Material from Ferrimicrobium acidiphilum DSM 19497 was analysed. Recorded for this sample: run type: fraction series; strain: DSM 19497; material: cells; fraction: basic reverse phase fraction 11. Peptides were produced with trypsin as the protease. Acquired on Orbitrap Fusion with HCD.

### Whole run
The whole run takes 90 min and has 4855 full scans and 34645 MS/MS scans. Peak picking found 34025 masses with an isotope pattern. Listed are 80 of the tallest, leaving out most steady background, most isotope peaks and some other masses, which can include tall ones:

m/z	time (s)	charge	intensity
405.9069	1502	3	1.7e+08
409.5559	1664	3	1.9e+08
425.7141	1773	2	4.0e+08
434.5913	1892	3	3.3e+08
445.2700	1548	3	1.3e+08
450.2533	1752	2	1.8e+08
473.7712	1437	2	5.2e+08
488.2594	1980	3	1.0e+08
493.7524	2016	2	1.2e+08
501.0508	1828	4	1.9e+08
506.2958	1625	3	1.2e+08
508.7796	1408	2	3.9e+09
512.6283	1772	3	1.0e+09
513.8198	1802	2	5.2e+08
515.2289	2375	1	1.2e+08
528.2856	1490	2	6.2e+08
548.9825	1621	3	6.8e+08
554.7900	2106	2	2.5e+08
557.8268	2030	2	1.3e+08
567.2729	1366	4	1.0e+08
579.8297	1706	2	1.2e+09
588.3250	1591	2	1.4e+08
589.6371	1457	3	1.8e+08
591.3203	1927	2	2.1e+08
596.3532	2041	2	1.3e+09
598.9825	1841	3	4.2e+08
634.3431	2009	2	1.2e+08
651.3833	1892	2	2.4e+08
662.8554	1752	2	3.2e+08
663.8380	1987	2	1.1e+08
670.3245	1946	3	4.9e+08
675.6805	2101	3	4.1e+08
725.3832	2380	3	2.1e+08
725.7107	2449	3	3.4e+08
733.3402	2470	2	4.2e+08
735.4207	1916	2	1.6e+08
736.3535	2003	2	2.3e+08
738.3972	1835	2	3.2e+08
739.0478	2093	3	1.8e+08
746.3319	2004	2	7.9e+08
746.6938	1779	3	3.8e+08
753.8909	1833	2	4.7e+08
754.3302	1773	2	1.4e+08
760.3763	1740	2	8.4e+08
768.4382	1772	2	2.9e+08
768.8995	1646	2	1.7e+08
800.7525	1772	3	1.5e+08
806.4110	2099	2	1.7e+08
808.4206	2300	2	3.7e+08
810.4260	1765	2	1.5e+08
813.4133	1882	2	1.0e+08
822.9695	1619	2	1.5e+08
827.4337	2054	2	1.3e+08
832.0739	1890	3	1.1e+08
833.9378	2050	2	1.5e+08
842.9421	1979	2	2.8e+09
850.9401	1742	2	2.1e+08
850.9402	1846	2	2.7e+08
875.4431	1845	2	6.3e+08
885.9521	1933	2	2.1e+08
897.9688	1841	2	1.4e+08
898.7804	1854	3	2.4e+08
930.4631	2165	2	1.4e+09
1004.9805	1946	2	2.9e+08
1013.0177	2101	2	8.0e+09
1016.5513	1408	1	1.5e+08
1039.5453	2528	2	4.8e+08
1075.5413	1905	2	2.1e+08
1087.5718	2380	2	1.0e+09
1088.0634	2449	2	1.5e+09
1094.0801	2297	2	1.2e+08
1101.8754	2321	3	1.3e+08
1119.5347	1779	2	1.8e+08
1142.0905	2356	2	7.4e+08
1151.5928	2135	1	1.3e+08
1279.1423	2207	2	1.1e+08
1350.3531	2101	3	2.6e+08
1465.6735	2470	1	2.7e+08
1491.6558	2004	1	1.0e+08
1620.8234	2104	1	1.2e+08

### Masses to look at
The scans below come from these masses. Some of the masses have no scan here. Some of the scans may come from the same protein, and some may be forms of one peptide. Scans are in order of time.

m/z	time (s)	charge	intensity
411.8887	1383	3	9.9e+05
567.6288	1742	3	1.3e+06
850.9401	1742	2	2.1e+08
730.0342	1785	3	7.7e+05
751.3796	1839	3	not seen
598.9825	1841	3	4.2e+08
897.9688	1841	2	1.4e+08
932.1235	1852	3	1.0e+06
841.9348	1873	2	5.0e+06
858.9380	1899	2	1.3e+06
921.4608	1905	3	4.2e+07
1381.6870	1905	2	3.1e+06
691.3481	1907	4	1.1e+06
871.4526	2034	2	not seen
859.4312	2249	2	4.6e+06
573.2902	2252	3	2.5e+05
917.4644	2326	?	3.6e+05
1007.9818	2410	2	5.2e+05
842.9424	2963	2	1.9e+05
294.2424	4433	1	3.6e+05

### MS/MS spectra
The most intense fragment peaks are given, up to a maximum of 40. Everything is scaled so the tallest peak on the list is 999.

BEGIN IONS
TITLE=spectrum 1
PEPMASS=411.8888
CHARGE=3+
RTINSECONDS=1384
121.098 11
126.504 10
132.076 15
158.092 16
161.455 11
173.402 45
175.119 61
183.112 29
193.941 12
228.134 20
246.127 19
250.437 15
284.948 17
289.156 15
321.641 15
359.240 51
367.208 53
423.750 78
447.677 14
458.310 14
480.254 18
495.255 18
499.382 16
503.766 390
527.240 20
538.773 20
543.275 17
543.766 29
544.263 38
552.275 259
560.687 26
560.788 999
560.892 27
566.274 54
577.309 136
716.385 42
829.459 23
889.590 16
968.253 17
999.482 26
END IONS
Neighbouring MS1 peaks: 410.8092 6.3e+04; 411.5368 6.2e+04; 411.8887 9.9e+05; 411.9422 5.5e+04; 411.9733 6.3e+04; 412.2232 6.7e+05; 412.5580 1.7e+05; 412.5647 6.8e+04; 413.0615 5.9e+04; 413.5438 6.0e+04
Hits:
* INC[Carbamidomethyl]IRPFGTR (99%)
Source protein: Phage tail sheath protein (FEAC_28460, A0A0D8FR14)
Annotation:
  175.12 y1 +R
  480.25 y4 +FGT
  577.31 y5 +P
  289.16 y5^2+
  367.21 y6^2+ +R
  423.75 y7^2+ +I
  503.77 y8^2+ +C[Carbamidomethyl]
  560.79 y9^2+ +N
  228.13 b2 +IN
  158.09 y1-NH3
  716.39 y6-NH3
  829.46 y7-NH3
  495.26 y8-NH3^2+
  552.28 y9-NH3^2+
  544.26 internal-NC[Carbamidomethyl]IR

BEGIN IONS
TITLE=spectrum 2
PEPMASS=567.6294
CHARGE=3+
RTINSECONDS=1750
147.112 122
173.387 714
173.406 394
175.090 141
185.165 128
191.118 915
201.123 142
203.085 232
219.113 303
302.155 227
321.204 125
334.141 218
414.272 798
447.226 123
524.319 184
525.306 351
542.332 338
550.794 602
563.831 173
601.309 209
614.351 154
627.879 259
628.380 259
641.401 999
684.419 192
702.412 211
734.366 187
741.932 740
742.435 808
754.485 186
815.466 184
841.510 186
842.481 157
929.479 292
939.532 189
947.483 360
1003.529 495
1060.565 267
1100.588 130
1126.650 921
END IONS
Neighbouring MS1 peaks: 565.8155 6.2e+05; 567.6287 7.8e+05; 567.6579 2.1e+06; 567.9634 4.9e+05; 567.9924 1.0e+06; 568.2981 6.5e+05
Hits:
* MAVLDAPPGM[Oxidation]SVQQIK (90%)
Source protein: Phage tail sheath protein (FEAC_28460, A0A0D8FR14)
Annotation:
  147.11 y1 +K
  702.41 y6
  1003.53 y9 +PGM[Oxidation]
  1100.59 y10 +P
  550.79 y10^2+
  203.09 b2 +MA
  302.16 b3 +V
  601.31 b6 +LDA
  842.48 y8-CH4SO
  939.53 y9-CH4SO
  175.09 a2
Likely also present: AFDIKPTSSLVQPVAK, charge 3, m/z 567.66; its peaks: b2 219.11, b3 334.14, y4 414.27, b4 447.23, y5 542.33, y6 641.40, y7 754.49, b9 947.48, b10 1060.57, y11 1126.65

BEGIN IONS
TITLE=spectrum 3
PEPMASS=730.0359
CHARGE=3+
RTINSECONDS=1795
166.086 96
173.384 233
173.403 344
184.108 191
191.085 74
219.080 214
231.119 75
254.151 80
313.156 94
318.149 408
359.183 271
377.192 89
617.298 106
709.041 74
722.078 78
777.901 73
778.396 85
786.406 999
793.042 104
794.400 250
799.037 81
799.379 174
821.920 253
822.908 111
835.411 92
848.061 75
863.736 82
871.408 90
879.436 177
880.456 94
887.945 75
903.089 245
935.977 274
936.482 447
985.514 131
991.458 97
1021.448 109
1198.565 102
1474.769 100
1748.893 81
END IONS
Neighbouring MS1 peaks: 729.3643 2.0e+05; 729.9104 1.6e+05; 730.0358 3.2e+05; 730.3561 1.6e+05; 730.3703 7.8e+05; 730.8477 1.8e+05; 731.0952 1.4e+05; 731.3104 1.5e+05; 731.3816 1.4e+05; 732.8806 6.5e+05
Hits:
* M[Oxidation]AVLDAPPGM[Oxidation]SVQQIKEWR (90%)
Source protein: Phage tail sheath protein (FEAC_28460, A0A0D8FR14)
Annotation:
  786.41 y13^2+
  821.92 y14^2+ +A
  879.44 y15^2+ +D
  935.98 y16^2+ +L
  985.51 y17^2+ +V
  219.08 b2 +M[Oxidation]A
  318.15 b3 +V
  617.30 b6 +LDA
  777.90 y13-NH3^2+
  254.15 b3-CH4SO
  191.09 a2
  778.40 y13-NH3^2+ iso1
  936.48 y16^2+ iso1

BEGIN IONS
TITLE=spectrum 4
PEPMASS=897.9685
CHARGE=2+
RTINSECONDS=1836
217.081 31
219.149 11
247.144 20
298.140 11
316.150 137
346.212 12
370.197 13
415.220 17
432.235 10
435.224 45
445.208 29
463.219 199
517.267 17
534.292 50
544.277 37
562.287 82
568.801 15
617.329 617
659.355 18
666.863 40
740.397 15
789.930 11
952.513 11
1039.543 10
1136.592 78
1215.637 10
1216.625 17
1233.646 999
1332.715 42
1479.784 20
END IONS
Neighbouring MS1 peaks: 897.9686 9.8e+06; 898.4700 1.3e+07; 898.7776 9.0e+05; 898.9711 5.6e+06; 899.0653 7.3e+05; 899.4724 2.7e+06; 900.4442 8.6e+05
Hits:
* SEVFVPPSGHVAGVWAR (99%)
Source protein: Phage tail sheath protein (FEAC_28460, A0A0D8FR14)
Annotation:
  432.24 y3 +WAR
  952.51 y9
  1039.54 y10 +S
  1233.65 y12 +PP
  617.33 y12^2+
  1332.72 y13 +V
  666.86 y13^2+
  1479.78 y14 +F
  740.40 y14^2+
  789.93 y15^2+ +V
  217.08 b2 +SE
  316.15 b3 +V
  463.22 b4 +F
  562.29 b5 +V
  1215.64 y12-H2O
  1216.63 y12-NH3
  298.14 b3-H2O
  445.21 b4-H2O
  544.28 b5-H2O
  435.22 a4
  534.29 a5
  219.15 internal-VF-CO
  247.14 internal-VF
  346.21 internal-VFV

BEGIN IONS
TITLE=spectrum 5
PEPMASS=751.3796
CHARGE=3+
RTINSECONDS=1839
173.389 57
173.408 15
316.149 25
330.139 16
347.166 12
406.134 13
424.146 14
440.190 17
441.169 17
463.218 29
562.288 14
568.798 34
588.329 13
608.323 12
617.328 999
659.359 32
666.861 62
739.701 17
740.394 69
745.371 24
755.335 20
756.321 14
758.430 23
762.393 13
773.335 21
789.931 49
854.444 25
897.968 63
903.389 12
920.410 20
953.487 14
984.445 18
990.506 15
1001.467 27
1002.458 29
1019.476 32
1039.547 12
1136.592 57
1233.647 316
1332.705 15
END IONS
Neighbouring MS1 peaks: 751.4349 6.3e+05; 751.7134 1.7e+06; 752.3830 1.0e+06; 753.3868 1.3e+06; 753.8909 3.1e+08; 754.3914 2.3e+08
Relative to scan 4, this peptide measures about 457.19 Da heavier. Shared peaks include that scan's y10, y12, y12^2+, y13, y13^2+, y14^2+ and y15^2+. Shifted by that mass: scan 4's b3 to 773.34 (b8 here), b4 to 920.41 (b9 here), b5 to 1019.48 (b10 here).
Hits:
* GTNGQSEVFVPPSGHVAGVWAR (99%)
Source protein: Phage tail sheath protein (FEAC_28460, A0A0D8FR14)
Annotation:
  588.33 y5
  659.36 y6 +A
  758.43 y7 +V
  1039.55 y10 +SGH
  1136.59 y11 +P
  568.80 y11^2+
  1233.65 y12 +P
  617.33 y12^2+
  1332.71 y13 +V
  666.86 y13^2+
  740.39 y14^2+ +F
  789.93 y15^2+ +V
  854.44 y16^2+ +E
  897.97 y17^2+ +S
  990.51 y19^2+ +GQ
  330.14 b4
  773.34 b8
  920.41 b9 +F
  1019.48 b10 +V
  608.32 y12-H2O^2+
  953.49 y18-NH3^2+
  440.19 b5-H2O
  441.17 b5-NH3
  755.34 b8-H2O
  756.32 b8-NH3
  903.39 b9-NH3
  1001.47 b10-H2O
  1002.46 b10-NH3
  745.37 parent-H2O^3+
  316.15 internal-SEV
  463.22 internal-SEVF

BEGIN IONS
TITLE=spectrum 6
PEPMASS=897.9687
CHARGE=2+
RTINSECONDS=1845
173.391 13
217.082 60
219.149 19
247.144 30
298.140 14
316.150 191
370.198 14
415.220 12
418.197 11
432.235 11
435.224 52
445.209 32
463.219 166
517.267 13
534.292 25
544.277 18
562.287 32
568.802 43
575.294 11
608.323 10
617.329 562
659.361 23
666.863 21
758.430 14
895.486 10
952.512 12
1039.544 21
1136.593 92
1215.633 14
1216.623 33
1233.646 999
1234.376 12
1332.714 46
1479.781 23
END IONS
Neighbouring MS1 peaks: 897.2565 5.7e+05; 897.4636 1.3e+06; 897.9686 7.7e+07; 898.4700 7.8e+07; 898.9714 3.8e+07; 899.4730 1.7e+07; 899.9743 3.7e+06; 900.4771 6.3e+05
The same precursor as scan 4 and at about the same time. The peaks in common include scan 4's y3, y9, y10, y12, y12^2+, y13, y13^2+ and y14.
Hits:
* SEVFVPPSGHVAGVWAR (99%)
Source protein: Phage tail sheath protein (FEAC_28460, A0A0D8FR14)
Annotation:
  432.24 y3 +WAR
  659.36 y6 +AGV
  758.43 y7 +V
  895.49 y8 +H
  952.51 y9 +G
  1039.54 y10 +S
  568.80 y11^2+ +P
  1233.65 y12 +P
  617.33 y12^2+
  1332.71 y13 +V
  666.86 y13^2+
  1479.78 y14 +F
  217.08 b2 +SE
  316.15 b3 +V
  463.22 b4 +F
  562.29 b5 +V
  1215.63 y12-H2O
  1216.62 y12-NH3
  608.32 y12-H2O^2+
  298.14 b3-H2O
  445.21 b4-H2O
  544.28 b5-H2O
  435.22 a4
  534.29 a5
  219.15 internal-VF-CO
  247.14 internal-VF
  575.29 internal-PPSGHV

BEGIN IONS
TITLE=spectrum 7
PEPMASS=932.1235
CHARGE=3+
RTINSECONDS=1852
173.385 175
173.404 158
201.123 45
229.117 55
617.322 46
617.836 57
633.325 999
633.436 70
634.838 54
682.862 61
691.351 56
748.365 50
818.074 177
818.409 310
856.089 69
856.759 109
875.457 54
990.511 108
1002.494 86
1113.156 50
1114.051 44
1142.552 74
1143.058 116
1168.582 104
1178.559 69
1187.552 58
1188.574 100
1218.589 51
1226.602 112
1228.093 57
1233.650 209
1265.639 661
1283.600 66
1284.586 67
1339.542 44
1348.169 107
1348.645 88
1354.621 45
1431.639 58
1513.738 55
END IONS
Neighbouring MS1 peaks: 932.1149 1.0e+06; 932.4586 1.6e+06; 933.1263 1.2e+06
Hits:
* VENPAGTNGQSEVFVPPSGHVAGVW[Dioxidation]AR (35%)
* another sequence or form (65%)
Source protein: Phage tail sheath protein (FEAC_28460, A0A0D8FR14), if the peptide is right
Annotation:
  691.35 y6
  1168.58 y11
  1265.64 y12 +P
  633.33 y12^2+
  682.86 y13^2+ +V
  1114.05 y21^2+
  1142.55 y22^2+ +G
  1226.60 y24^2+ +PA
  818.07 y24^3+
  856.09 y25^3+ +N
  1348.17 y26^2+ +E
  229.12 b2 +VE
  1283.60 b13
  201.12 a2
  818.41 y24^3+ iso1
  1143.06 y22^2+ iso1

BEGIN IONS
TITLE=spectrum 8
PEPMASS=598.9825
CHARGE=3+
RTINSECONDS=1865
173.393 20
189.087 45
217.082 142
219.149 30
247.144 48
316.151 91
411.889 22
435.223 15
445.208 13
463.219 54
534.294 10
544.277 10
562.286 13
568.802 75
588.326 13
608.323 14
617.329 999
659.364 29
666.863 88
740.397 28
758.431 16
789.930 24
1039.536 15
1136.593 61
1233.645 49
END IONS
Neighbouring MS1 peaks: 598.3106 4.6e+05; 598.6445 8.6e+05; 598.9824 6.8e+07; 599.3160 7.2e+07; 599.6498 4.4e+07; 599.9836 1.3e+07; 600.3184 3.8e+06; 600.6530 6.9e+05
Same neutral mass as scan 6, in a different charge state and at about the same time. The peaks in common include scan 6's b5, y6, y7, y10, y11^2+, y12, y12^2+ and y13^2+.
Hits:
* SEVFVPPSGHVAGVWAR (99%)
Source protein: Phage tail sheath protein (FEAC_28460, A0A0D8FR14)
Annotation:
  588.33 y5
  659.36 y6 +A
  758.43 y7 +V
  1039.54 y10 +SGH
  568.80 y11^2+ +P
  1233.65 y12 +P
  617.33 y12^2+
  666.86 y13^2+ +V
  740.40 y14^2+ +F
  789.93 y15^2+ +V
  217.08 b2 +SE
  316.15 b3 +V
  463.22 b4 +F
  562.29 b5 +V
  608.32 y12-H2O^2+
  445.21 b4-H2O
  544.28 b5-H2O
  189.09 a2
  435.22 a4
  534.29 a5
  219.15 internal-VF-CO
  247.14 internal-VF

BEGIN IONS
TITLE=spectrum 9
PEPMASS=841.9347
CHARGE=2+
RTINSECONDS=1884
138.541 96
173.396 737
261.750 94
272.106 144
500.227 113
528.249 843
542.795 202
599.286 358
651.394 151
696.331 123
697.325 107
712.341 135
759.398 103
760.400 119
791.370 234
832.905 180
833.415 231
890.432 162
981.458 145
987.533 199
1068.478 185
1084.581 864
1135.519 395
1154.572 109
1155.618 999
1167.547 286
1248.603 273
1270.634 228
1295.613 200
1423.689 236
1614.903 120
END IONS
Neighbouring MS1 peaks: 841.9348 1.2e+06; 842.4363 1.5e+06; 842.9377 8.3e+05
Hits:
* M[Oxidation]AVLD[Dehydrated]APPGMSVQQIK (35%)
* another sequence or form (65%)
Source protein: Phage tail sheath protein (FEAC_28460, A0A0D8FR14), if the peptide is right
Annotation:
  987.53 y9
  1084.58 y10 +P
  542.80 y10^2+
  1155.62 y11 +A
  528.25 b5
  599.29 b6 +A
  696.33 b7 +P
  981.46 b10 +PGM
  1068.48 b11 +S
  1167.55 b12 +V
  1295.61 b13 +Q
  1423.69 b14 +Q
  833.42 parent-NH3^2+

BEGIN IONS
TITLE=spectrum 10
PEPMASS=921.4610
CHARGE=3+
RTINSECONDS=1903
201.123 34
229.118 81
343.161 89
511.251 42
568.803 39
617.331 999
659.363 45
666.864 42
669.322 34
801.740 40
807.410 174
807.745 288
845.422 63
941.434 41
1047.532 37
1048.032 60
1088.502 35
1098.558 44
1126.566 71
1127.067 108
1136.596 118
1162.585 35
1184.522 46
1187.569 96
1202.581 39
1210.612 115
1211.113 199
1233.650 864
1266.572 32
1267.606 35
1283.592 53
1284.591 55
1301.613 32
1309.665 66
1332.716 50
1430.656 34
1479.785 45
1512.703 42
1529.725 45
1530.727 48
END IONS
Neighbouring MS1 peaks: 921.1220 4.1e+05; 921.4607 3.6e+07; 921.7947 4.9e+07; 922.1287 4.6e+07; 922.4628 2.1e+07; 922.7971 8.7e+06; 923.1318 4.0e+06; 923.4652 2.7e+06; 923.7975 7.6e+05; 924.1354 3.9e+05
Relative to scan 5, this peptide measures about 510.24 Da heavier. The peaks in common include scan 5's y6, y11, y11^2+, y12, y12^2+, y13 and y13^2+. Shifted by that mass: that scan's b8 to 1283.59 (b13 here), b9 to 1430.66 (b14 here), b10 to 1529.73 (b15 here).
Hits:
* VENPAGTNGQSEVFVPPSGHVAGVWAR (90%)
Source protein: Phage tail sheath protein (FEAC_28460, A0A0D8FR14)
Annotation:
  659.36 y6
  1136.60 y11
  568.80 y11^2+
  1233.65 y12 +P
  617.33 y12^2+
  1332.72 y13 +V
  666.86 y13^2+
  1479.79 y14 +F
  1047.53 y20^2+
  1126.57 y22^2+ +GT
  1210.61 y24^2+ +PA
  807.41 y24^3+
  845.42 y25^3+ +N
  229.12 b2 +VE
  343.16 b3 +N
  511.25 b5 +PA
  669.32 b7 +GT
  1184.52 b12
  1283.59 b13 +V
  1430.66 b14 +F
  1529.73 b15 +V
  1266.57 b13-NH3
  1512.70 b15-NH3
  201.12 a2
  807.75 y24^3+ iso1
  1048.03 y20^2+ iso1
  1127.07 y22^2+ iso1
  1211.11 y24^2+ iso1
  1284.59 b13 iso1
  1530.73 b15 iso1

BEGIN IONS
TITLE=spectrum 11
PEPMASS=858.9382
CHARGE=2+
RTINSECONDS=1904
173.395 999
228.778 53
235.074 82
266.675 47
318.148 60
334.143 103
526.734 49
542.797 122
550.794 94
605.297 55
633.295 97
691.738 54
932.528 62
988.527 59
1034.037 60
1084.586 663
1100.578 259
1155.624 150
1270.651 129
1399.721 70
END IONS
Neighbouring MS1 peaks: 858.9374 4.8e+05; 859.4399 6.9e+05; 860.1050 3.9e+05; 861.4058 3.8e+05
Hits:
* M[Dioxidation]AVLDAPPGMSVQQIK (40%)
* another sequence or form (60%)
Source protein: Phage tail sheath protein (FEAC_28460, A0A0D8FR14), if the peptide is right
Annotation:
  1084.59 y10
  542.80 y10^2+
  1155.62 y11 +A
  1270.65 y12 +D
  235.07 b2 +M[Dioxidation]A
  334.14 b3 +V
  633.30 b6 +LDA
  605.30 a6
  318.15 internal-MSV

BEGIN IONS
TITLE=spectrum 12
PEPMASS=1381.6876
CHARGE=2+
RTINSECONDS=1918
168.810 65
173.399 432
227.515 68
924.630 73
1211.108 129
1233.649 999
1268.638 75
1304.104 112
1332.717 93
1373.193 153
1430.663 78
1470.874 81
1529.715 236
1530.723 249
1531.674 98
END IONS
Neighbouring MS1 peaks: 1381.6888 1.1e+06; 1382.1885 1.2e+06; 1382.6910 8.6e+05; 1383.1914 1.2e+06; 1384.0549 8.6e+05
Same neutral mass as scan 10, in a different charge state and at about the same time. Shared peaks include scan 10's b14, b15, y12 and y13.
Hits:
* VENPAGTNGQSEVFVPPSGHVAGVWAR (60%)
* another sequence or form (40%)
Source protein: Phage tail sheath protein (FEAC_28460, A0A0D8FR14), if the peptide is right
Annotation:
  1233.65 y12
  1332.72 y13 +V
  1430.66 b14
  1529.72 b15 +V
  1373.19 parent-NH3^2+
  1530.72 b15 iso1

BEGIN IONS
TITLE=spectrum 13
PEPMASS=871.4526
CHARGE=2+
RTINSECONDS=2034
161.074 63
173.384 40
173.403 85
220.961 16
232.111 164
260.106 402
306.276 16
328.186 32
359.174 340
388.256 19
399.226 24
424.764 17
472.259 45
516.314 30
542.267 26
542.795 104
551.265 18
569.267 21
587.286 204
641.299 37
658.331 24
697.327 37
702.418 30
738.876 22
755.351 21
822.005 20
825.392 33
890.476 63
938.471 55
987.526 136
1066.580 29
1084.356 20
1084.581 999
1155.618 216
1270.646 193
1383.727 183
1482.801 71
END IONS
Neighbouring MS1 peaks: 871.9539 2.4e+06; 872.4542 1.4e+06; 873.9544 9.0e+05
Hits:
* [Carbamidomethyl]-MAVLDAPPGMSVQQIK (60%)
* M[Carbamidomethyl]AVLDAPPGMSVQQIK (5%)
* another sequence or form (35%)
Source protein: Phage tail sheath protein (FEAC_28460, A0A0D8FR14), if the peptide is right
Annotation for the leading candidate:
  388.26 y3 +QIK
  516.31 y4 +Q
  702.42 y6 +SV
  890.48 y8 +GM
  987.53 y9 +P
  1084.58 y10 +P
  542.80 y10^2+
  1155.62 y11 +A
  1270.65 y12 +D
  1383.73 y13 +L
  1482.80 y14 +V
  260.11 b2 +[Carbamidomethyl]-MA
  359.17 b3 +V
  472.26 b4 +L
  587.29 b5 +D
  1066.58 y10-H2O
  161.07 a1
  232.11 a2
  328.19 internal-VLD
  399.23 internal-AVLD

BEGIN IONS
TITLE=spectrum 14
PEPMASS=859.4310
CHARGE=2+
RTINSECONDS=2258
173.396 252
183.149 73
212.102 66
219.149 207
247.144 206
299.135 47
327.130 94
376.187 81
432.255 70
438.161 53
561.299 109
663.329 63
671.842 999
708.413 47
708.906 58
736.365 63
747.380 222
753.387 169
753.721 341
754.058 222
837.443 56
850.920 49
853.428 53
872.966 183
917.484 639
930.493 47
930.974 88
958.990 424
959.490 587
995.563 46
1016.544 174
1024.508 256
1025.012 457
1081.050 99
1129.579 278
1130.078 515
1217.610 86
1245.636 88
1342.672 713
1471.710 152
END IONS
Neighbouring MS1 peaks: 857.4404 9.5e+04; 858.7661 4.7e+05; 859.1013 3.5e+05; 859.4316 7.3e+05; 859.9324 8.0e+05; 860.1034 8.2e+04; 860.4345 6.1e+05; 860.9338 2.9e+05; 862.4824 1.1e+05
Hits:
* VFEPNDVGLWEGVTR (99%)
Source protein: Phage tail sheath protein (FEAC_28460, A0A0D8FR14)
Annotation:
  432.26 y4
  561.30 y5 +E
  747.38 y6 +W
  917.48 y8 +GL
  1016.54 y9 +V
  1245.64 y11 +ND
  1342.67 y12 +P
  671.84 y12^2+
  1471.71 y13 +E
  736.37 y13^2+
  247.14 b2 +VF
  376.19 b3 +E
  663.33 y12-NH3^2+
  219.15 a2
  850.92 parent-NH3^2+
  212.10 internal-PN
  327.13 internal-PND

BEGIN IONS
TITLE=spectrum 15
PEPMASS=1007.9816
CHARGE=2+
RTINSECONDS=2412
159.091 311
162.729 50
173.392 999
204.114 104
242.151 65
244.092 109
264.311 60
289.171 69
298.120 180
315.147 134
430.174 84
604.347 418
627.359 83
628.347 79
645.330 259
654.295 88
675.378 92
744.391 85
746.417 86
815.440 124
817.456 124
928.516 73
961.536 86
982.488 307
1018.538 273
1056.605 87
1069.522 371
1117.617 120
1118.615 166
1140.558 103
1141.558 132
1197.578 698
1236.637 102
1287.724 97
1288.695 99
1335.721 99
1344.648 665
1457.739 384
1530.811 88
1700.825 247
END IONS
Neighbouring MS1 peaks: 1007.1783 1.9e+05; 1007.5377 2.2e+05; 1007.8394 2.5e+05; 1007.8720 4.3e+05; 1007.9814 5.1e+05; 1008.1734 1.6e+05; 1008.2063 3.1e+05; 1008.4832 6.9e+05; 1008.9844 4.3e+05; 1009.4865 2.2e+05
Hits:
* WQDGALFGASPEEAFYVK (99%)
Source protein: Phage tail sheath protein (FEAC_28460, A0A0D8FR14)
Annotation:
  627.36 y5
  982.49 y8 +PEE
  1069.52 y9 +S
  1140.56 y10 +A
  1197.58 y11 +G
  1344.65 y12 +F
  1457.74 y13 +L
  1700.83 y16 +DGA
  315.15 b2 +WQ
  430.17 b3 +D
  298.12 b2-NH3
  654.30 b6-NH3
  242.15 internal-GAL
  244.09 internal-QD
  159.09 imm. W
  1141.56 y10 iso1

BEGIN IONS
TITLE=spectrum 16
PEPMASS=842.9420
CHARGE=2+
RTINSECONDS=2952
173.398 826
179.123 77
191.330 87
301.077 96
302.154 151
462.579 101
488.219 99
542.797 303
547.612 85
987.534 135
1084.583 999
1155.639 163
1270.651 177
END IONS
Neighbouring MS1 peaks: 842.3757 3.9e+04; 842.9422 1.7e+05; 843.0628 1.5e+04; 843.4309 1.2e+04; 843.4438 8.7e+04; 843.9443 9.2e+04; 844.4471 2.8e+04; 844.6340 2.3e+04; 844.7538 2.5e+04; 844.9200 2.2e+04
Compared with scan 2, the neutral mass is about 16.00 Da lighter. Recurring here: scan 2's b3. Moved by the same mass, divided by the ion's charge: scan 2's y9 to 987.53, y10 to 1084.58, y10^2+ to 542.80.
Hits:
* MAVLDAPPGMSVQQIK (90%)
Source protein: Phage tail sheath protein (FEAC_28460, A0A0D8FR14)
Annotation:
  987.53 y9
  1084.58 y10 +P
  542.80 y10^2+
  1155.64 y11 +A
  1270.65 y12 +D
  302.15 b3 +MAV

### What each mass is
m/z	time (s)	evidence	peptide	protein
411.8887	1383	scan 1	INC[Carbamidomethyl]IRPFGTR	Phage tail sheath protein (A0A0D8FR14)
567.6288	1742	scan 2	MAVLDAPPGM[Oxidation]SVQQIK	Phage tail sheath protein (A0A0D8FR14)
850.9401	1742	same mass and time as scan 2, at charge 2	MAVLDAPPGM[Oxidation]SVQQIK	Phage tail sheath protein (A0A0D8FR14)
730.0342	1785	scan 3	M[Oxidation]AVLDAPPGM[Oxidation]SVQQIKEWR	Phage tail sheath protein (A0A0D8FR14)
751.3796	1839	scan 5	GTNGQSEVFVPPSGHVAGVWAR	Phage tail sheath protein (A0A0D8FR14)
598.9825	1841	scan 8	SEVFVPPSGHVAGVWAR	Phage tail sheath protein (A0A0D8FR14)
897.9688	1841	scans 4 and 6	SEVFVPPSGHVAGVWAR	Phage tail sheath protein (A0A0D8FR14)
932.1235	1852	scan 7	VENPAGTNGQSEVFVPPSGHVAGVW[Dioxidation]AR (only a guess)	Phage tail sheath protein (A0A0D8FR14), if the peptide is right
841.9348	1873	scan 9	M[Oxidation]AVLD[Dehydrated]APPGMSVQQIK (only a guess)	Phage tail sheath protein (A0A0D8FR14), if the peptide is right
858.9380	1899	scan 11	M[Dioxidation]AVLDAPPGMSVQQIK (only a guess)	Phage tail sheath protein (A0A0D8FR14), if the peptide is right
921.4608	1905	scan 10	VENPAGTNGQSEVFVPPSGHVAGVWAR	Phage tail sheath protein (A0A0D8FR14)
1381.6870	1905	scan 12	VENPAGTNGQSEVFVPPSGHVAGVWAR (uncertain)	Phage tail sheath protein (A0A0D8FR14), if the peptide is right
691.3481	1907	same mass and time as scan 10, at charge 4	VENPAGTNGQSEVFVPPSGHVAGVWAR	Phage tail sheath protein (A0A0D8FR14)
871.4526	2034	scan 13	[Carbamidomethyl]-MAVLDAPPGMSVQQIK (uncertain)	Phage tail sheath protein (A0A0D8FR14), if the peptide is right
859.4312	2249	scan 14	VFEPNDVGLWEGVTR	Phage tail sheath protein (A0A0D8FR14)
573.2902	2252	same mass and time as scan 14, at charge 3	VFEPNDVGLWEGVTR	Phage tail sheath protein (A0A0D8FR14)
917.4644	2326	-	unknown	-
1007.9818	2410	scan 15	WQDGALFGASPEEAFYVK	Phage tail sheath protein (A0A0D8FR14)
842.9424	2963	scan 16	MAVLDAPPGMSVQQIK	Phage tail sheath protein (A0A0D8FR14)
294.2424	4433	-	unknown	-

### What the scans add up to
- Scans 1, 2, 3, 4, 5, 6, 8, 10, 14, 15 and 16: 8 peptides of Phage tail sheath protein (FEAC_28460, A0A0D8FR14). These scans cover residues 285-303, 323-349, 388-397, 437-451 and 461-478 of its 521 residues. Scans 7, 9, 11, 12 and 13 may belong here too.